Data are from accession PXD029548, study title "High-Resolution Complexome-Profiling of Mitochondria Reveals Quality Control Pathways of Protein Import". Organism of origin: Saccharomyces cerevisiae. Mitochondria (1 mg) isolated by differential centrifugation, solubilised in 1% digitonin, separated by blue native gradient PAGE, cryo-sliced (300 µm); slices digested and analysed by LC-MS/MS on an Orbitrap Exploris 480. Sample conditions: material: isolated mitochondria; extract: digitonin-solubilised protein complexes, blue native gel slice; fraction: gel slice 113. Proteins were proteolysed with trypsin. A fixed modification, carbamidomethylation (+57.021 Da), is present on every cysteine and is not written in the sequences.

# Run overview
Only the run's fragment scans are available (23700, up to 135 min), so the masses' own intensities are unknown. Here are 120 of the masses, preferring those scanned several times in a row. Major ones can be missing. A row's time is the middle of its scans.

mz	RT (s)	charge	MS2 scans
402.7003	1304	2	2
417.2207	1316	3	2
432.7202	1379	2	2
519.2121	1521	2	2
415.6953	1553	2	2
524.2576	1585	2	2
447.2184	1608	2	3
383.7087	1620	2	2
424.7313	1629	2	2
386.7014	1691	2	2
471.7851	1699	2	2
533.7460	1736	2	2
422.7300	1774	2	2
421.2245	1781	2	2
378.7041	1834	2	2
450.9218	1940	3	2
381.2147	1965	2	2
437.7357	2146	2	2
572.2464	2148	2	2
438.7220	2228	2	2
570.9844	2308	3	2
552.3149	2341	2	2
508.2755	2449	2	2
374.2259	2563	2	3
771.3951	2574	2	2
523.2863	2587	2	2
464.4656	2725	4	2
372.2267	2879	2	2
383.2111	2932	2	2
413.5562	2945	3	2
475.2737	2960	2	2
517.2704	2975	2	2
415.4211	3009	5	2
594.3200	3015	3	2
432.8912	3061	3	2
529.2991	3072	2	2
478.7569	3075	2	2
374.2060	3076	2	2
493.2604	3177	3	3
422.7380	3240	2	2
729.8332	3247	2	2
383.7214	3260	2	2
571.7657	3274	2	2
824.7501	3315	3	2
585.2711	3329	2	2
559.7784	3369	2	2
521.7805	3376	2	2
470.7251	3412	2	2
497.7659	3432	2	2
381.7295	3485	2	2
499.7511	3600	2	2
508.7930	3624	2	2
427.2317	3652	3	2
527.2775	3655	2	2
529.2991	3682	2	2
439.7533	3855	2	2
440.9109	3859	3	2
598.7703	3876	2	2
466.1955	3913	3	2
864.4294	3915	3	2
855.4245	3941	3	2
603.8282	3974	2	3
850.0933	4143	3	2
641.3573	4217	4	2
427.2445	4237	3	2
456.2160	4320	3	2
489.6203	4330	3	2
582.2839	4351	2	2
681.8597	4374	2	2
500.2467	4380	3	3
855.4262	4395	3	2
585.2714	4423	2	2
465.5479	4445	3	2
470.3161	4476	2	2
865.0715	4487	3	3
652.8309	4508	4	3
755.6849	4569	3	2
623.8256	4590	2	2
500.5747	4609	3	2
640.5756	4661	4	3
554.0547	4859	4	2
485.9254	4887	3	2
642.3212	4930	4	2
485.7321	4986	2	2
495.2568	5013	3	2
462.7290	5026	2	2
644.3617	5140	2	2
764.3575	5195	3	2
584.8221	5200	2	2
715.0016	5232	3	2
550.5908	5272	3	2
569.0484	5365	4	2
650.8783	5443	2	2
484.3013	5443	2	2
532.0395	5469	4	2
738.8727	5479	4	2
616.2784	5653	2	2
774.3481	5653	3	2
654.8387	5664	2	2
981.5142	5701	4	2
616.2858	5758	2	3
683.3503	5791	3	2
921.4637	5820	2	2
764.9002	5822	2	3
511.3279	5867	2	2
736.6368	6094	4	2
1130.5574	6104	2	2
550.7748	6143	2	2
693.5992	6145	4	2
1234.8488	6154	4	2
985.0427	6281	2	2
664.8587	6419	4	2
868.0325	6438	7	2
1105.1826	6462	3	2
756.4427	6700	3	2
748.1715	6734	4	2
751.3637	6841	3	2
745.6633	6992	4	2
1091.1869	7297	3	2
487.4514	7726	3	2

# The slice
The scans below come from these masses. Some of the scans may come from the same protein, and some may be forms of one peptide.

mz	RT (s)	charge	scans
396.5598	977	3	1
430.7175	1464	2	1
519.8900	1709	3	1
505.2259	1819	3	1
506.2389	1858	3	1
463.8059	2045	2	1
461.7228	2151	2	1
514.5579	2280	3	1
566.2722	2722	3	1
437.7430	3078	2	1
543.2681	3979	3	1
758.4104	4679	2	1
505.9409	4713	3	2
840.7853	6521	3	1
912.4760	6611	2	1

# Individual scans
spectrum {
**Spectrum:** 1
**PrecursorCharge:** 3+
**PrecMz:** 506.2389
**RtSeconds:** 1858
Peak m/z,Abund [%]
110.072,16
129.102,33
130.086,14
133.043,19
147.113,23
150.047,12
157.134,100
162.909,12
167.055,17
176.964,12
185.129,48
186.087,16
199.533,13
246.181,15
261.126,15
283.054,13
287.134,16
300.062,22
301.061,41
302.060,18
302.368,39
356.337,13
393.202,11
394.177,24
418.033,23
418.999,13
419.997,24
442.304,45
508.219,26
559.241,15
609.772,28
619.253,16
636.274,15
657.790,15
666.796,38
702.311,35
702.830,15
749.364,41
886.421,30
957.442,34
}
Rank 1: LANTCAHLQNCSK
ID confidence: confident, 99%
Next best: -
Protein: Small ribosomal subunit protein uS8m (MRPS8, Q03799)
Fragment assignments:
147.113: y1
394.177: y3
508.219: y4
636.274: y5
749.364: y6
886.421: y7
559.241: y9++
609.772: y10++
666.796: y11++
702.311: y12++
185.129: b2
129.102: y1-H2O
130.086: y1-NH3
619.253: y5-NH3
657.790: y11-H2O++
157.134: a2
186.087: int AN
287.134: int ANT
110.072: immonium H
133.043: immonium C(cam)

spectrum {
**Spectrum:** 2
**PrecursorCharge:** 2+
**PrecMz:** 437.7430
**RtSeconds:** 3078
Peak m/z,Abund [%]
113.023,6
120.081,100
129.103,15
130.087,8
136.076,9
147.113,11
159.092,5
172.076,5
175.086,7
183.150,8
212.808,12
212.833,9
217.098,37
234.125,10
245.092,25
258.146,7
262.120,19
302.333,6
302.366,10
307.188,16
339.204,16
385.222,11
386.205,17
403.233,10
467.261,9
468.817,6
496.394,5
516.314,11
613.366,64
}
Rank 1: FNPLQQK
ID confidence: likely, 80%
Next best: -
Protein: Aspartate aminotransferase, mitochondrial (AAT1, Q01802), if the peptide is right
Fragment assignments:
147.113: y1
403.233: y3
516.314: y4
613.366: y5
307.188: y5++
262.120: b2
129.103: y1-H2O
130.087: y1-NH3
258.146: y2-NH3
385.222: y3-H2O
386.205: y3-NH3
245.092: b2-NH3
234.125: a2
339.204: int PLQ
467.261: int PLQQ
120.081: immonium F

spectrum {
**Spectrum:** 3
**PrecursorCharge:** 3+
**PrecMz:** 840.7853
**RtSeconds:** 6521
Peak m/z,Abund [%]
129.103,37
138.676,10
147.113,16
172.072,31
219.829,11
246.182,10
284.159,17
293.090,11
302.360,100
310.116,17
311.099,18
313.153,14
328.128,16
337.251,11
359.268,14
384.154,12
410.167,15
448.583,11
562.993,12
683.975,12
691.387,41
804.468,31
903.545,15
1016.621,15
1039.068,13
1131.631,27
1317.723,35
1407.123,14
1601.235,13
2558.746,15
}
Rank 1: NGSSVSTILDTKWDIVLSNMLVK
ID confidence: probable, 90%
Next best: -
Protein: MICOS complex subunit MIC10 (MIC10, Q96VH5)
Fragment assignments:
147.113: y1
246.182: y2
359.268: y3
691.387: y6
804.468: y7
903.545: y8
1016.621: y9
1131.631: y10
1317.723: y11
172.072: b2
129.103: y1-H2O
328.128: b4-H2O

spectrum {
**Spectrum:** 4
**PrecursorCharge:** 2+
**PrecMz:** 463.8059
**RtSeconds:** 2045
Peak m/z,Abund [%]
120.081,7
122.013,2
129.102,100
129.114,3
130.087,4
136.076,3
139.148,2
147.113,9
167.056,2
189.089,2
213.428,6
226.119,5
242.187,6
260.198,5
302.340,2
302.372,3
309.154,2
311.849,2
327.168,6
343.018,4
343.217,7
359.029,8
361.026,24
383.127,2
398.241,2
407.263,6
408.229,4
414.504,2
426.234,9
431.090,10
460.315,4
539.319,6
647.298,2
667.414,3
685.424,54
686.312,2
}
Rank 1: IKPQTVIK
ID confidence: likely, 75%
Next best: -
Protein: Acetolactate synthase catalytic subunit, mitochondrial (ILV2, P07342), if the peptide is right
Fragment assignments:
147.113: y1
260.198: y2
460.315: y4
685.424: y6
343.217: y6++
407.263: y7++
242.187: b2
667.414: b6
129.102: y1-H2O
130.087: y1-NH3
309.154: int PQT-H2O
327.168: int PQT
426.234: int PQTV
539.319: int PQTVI

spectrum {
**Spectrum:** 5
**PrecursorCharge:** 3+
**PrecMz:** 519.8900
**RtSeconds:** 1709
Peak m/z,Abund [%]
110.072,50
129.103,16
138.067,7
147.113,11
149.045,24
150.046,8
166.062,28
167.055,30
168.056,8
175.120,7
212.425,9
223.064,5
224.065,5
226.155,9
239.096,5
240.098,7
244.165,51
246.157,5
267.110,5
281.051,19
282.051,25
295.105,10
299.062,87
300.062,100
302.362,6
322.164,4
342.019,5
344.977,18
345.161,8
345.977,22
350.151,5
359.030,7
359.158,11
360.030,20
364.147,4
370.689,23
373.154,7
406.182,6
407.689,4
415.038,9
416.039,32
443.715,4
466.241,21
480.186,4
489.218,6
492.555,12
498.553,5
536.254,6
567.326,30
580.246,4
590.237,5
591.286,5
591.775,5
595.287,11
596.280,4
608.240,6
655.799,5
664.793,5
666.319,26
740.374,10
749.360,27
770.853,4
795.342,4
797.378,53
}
Rank 1: [+27.9949]-HEQGAGHM[+15.9949]AEGYAR
ID confidence: likely, 80%
Next best: -
Protein: Acetolactate synthase catalytic subunit, mitochondrial (ILV2, P07342), if the peptide is right
Fragment assignments:
175.120: y1
246.157: y2
466.241: y4
595.287: y5
666.319: y6
166.062: b1
295.105: b2
480.186: b4
608.240: b6
373.154: b7++
749.360: y7-CH4SO
795.342: y7-H2O
590.237: b6-H2O
364.147: b7-H2O++
138.067: a1
267.110: a2
580.246: a6
110.072: immonium H

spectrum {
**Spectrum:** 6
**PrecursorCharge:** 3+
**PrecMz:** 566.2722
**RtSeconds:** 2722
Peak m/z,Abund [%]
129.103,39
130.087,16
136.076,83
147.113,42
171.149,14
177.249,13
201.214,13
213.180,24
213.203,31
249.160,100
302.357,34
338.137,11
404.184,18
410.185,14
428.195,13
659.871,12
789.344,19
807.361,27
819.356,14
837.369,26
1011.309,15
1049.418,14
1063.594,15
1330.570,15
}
Rank 1: none found

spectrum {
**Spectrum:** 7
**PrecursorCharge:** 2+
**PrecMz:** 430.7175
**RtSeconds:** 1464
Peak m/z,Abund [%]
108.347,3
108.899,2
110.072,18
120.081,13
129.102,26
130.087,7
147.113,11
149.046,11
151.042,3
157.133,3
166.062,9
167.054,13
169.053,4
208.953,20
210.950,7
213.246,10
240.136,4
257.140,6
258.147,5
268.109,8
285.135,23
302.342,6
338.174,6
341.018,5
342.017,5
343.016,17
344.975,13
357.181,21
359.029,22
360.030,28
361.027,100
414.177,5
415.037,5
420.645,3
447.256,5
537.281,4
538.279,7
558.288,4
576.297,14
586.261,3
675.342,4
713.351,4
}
Rank 1: unassigned

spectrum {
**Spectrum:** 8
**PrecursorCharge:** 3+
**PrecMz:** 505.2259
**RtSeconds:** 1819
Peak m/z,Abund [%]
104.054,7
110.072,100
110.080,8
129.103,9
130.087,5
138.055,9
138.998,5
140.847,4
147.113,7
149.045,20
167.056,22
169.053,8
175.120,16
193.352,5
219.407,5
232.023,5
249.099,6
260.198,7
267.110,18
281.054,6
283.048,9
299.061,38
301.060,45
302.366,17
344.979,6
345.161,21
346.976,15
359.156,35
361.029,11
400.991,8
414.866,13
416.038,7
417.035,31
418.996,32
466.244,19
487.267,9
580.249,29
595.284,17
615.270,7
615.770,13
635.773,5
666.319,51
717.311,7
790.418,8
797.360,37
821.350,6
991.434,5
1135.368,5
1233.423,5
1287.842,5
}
Rank 1: HEQGAGHMAEGYAR
ID confidence: confident, 99%
Next best: -
Protein: Acetolactate synthase catalytic subunit, mitochondrial (ILV2, P07342)
Fragment assignments:
175.120: y1
466.244: y4
595.284: y5
666.319: y6
797.360: y7
991.434: y9
267.110: b2
580.249: b6
717.311: b7
359.156: b7++
615.270: y12-H2O++
615.770: y12-NH3++
249.099: b2-H2O
104.054: immonium M
110.072: immonium H

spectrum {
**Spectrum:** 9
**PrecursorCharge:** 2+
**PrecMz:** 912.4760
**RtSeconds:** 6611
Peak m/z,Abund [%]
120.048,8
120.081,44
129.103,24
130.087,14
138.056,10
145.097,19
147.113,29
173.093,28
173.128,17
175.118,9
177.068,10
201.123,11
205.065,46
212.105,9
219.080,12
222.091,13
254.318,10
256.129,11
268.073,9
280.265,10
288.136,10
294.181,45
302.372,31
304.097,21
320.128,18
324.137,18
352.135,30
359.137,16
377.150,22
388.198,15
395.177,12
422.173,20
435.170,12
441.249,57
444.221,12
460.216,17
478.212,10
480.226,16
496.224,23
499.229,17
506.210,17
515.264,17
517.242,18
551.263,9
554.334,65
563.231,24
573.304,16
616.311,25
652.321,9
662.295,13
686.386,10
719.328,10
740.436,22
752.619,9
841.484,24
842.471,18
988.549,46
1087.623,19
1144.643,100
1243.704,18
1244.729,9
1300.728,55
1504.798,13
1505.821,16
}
Rank 1: TAM[+15.9949]GFGVGVFTSVLFFK
ID confidence: confident, 99%
Next best: -
Protein: MICOS complex subunit MIC10 (MIC10, Q96VH5)
Fragment assignments:
147.113: y1
294.181: y2
441.249: y3
554.334: y4
740.436: y6
841.484: y7
988.549: y8
1087.623: y9
1144.643: y10
1243.704: y11
1300.728: y12
173.093: b2
320.128: b3
377.150: b4
129.103: y1-H2O
130.087: y1-NH3
256.129: b3-CH4SO
359.137: b4-H2O
460.216: b5-CH4SO
506.210: b5-H2O
517.242: b6-CH4SO
563.231: b6-H2O
616.311: b7-CH4SO
662.295: b7-H2O
145.097: a2
177.068: int M[+15.9949]G-CO
205.065: int M[+15.9949]G
219.080: int AM[+15.9949]
352.135: int M[+15.9949]GF
120.081: immonium F

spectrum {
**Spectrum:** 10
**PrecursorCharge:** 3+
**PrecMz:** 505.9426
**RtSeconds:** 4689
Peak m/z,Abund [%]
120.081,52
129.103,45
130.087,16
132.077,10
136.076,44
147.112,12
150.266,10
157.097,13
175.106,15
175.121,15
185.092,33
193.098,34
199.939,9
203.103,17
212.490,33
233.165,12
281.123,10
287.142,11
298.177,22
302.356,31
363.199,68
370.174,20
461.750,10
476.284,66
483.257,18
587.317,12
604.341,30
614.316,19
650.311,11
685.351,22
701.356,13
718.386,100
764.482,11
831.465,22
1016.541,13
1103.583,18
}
Rank 1: TTLPSNALNQLTSR
ID confidence: confident, 99%
Next best: -
Protein: Acetolactate synthase catalytic subunit, mitochondrial (ILV2, P07342)
Fragment assignments:
175.121: y1
363.199: y3
476.284: y4
604.341: y5
718.386: y6
831.465: y7
1016.541: y9
1103.583: y10
203.103: b2
614.316: b6
685.351: b7
587.317: y5-NH3
701.356: y6-NH3
185.092: b2-H2O
298.177: b3-H2O
175.106: a2
370.174: int PSNA
483.257: int PSNAL

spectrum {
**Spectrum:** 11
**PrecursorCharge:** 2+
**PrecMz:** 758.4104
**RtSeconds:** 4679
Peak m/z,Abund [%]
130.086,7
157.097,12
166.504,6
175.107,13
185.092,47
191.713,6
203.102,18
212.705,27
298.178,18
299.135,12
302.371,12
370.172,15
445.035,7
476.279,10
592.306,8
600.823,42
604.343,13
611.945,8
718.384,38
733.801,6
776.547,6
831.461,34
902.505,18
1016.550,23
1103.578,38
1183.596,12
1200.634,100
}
The same neutral mass as scan 10, in a different charge state and at about the same time. Recurring here: that scan's b2, y4, y5, y6, y7, y9 and y10.
Rank 1: TTLPSNALNQLTSR
ID confidence: confident, 99%
Next best: -
Protein: Acetolactate synthase catalytic subunit, mitochondrial (ILV2, P07342)
Fragment assignments:
476.279: y4
604.343: y5
718.384: y6
831.461: y7
902.505: y8
1016.550: y9
1103.578: y10
1200.634: y11
600.823: y11++
203.102: b2
1183.596: y11-NH3
592.306: y11-NH3++
185.092: b2-H2O
298.178: b3-H2O
175.107: a2
299.135: int PSN
370.172: int PSNA

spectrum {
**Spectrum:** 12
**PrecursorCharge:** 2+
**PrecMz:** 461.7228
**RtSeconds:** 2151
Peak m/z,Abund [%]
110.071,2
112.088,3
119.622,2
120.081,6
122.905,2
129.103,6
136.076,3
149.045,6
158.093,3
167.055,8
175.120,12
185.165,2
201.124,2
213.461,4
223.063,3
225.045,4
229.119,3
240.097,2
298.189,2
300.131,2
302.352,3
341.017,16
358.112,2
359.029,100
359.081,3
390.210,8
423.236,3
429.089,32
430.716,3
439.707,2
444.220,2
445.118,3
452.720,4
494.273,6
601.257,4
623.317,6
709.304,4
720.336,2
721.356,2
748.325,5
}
Rank 1: [+27.9949]-DREATFR
ID confidence: likely, 75%
Next best: -
Protein: Protein ERP1 (ERP1, Q05359), if the peptide is right
Fragment assignments:
175.120: y1
423.236: y3
494.273: y4
623.317: y5
390.210: y6++
300.131: b2
601.257: b5
748.325: b6
158.093: y1-NH3
720.336: a6
452.720: parent-H2O++
112.088: immonium R-NH3
120.081: immonium F

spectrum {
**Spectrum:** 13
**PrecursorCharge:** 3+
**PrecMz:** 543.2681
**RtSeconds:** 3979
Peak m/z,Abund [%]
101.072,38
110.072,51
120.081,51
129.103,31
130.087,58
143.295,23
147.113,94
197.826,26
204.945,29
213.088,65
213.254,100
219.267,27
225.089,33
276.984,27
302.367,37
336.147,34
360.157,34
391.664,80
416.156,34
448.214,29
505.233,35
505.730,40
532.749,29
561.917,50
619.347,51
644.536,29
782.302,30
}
Rank 1: [+27.9949]-YSHTHQLNPDFIK
ID confidence: unlikely, 25%
Next best: YS[+27.9949]HTHQLNPDFIK (unlikely, 10%)
Protein: Acetolactate synthase catalytic subunit, mitochondrial (ILV2, P07342), if the peptide is right
Fragment assignments for the leading candidate:
147.113: y1
619.347: y5
416.156: b3
391.664: b6++
448.214: b7++
505.233: b8++
129.103: y1-H2O
130.087: y1-NH3
213.088: int PD
360.157: int PDF
101.072: immonium Q
110.072: immonium H
120.081: immonium F
505.730: b8++ iso1

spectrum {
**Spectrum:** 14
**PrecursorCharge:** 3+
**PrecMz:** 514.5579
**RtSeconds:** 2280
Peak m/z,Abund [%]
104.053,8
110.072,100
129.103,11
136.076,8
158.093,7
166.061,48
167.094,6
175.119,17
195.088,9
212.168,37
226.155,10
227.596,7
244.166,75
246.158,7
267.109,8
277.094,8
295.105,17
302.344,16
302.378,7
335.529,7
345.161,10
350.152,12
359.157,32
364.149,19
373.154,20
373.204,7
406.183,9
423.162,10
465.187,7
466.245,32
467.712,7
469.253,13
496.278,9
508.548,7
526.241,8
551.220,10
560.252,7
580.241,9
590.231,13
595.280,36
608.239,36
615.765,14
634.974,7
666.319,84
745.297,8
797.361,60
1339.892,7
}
Relative to scan 8, the neutral mass is about 28.00 Da heavier. Recurring here: scan 8's y1, y4, y5, y6 and y7. Moved by the same mass, divided by the ion's charge: that scan's b2 to 295.105, b6 to 608.239, b7 to 745.297, b7++ to 373.154.
Rank 1: [+27.9949]-HEQGAGHMAEGYAR
ID confidence: probable, 90%
Next best: -
Protein: Acetolactate synthase catalytic subunit, mitochondrial (ILV2, P07342)
Fragment assignments:
175.119: y1
246.158: y2
466.245: y4
595.280: y5
666.319: y6
797.361: y7
467.712: y8++
560.252: y11++
166.061: b1
295.105: b2
423.162: b3
551.220: b5
608.239: b6
745.297: b7
373.154: b7++
158.093: y1-NH3
615.765: y12-NH3++
277.094: b2-H2O
590.231: b6-H2O
364.149: b7-H2O++
465.187: b9-H2O++
267.109: a2
508.548: parent-H2O+++
167.094: int GH-CO
195.088: int GH
104.053: immonium M
110.072: immonium H
136.076: immonium Y

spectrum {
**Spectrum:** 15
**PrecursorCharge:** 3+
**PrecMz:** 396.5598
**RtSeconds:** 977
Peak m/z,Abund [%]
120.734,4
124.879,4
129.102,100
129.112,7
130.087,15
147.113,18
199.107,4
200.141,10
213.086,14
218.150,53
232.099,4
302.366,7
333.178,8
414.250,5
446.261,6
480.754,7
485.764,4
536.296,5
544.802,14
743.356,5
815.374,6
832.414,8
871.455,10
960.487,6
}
Rank 1: VKKQEELDAK
ID confidence: confident, 99%
Next best: -
Protein: Acetolactate synthase catalytic subunit, mitochondrial (ILV2, P07342)
Fragment assignments:
147.113: y1
218.150: y2
333.178: y3
446.261: y4
832.414: y7
960.487: y8
480.754: y8++
544.802: y9++
485.764: b8++
129.102: y1-H2O
130.087: y1-NH3
200.141: y2-H2O
815.374: y7-NH3
536.296: y9-NH3++

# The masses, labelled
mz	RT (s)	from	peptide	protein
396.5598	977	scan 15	VKKQEELDAK	ILV2
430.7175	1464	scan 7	unassigned	-
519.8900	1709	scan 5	[+27.9949]-HEQGAGHM[+15.9949]AEGYAR (uncertain)	ILV2, if the peptide is right
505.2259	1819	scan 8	HEQGAGHMAEGYAR	ILV2
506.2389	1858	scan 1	LANTCAHLQNCSK	MRPS8
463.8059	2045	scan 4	IKPQTVIK (uncertain)	ILV2, if the peptide is right
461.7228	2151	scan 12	[+27.9949]-DREATFR (uncertain)	ERP1, if the peptide is right
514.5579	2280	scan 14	[+27.9949]-HEQGAGHMAEGYAR	ILV2
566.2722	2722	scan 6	unassigned	-
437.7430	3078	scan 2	FNPLQQK (uncertain)	AAT1, if the peptide is right
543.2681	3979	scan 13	[+27.9949]-YSHTHQLNPDFIK (only a guess)	ILV2, if the peptide is right
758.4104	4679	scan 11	TTLPSNALNQLTSR	ILV2
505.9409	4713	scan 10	TTLPSNALNQLTSR	ILV2
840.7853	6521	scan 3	NGSSVSTILDTKWDIVLSNMLVK	MIC10
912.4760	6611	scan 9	TAM[+15.9949]GFGVGVFTSVLFFK	MIC10

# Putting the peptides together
- Scans 3 and 9: 2 peptides of MICOS complex subunit MIC10 (MIC10, Q96VH5). These scans cover residues 22-61 of its 97 residues.
- Scans 8, 10, 11, 14 and 15: 3 peptides of Acetolactate synthase catalytic subunit, mitochondrial (ILV2, P07342). These scans cover residues 138-151, 266-279 and 619-628 of its 687 residues. Scans 4, 5 and 13 may belong here too.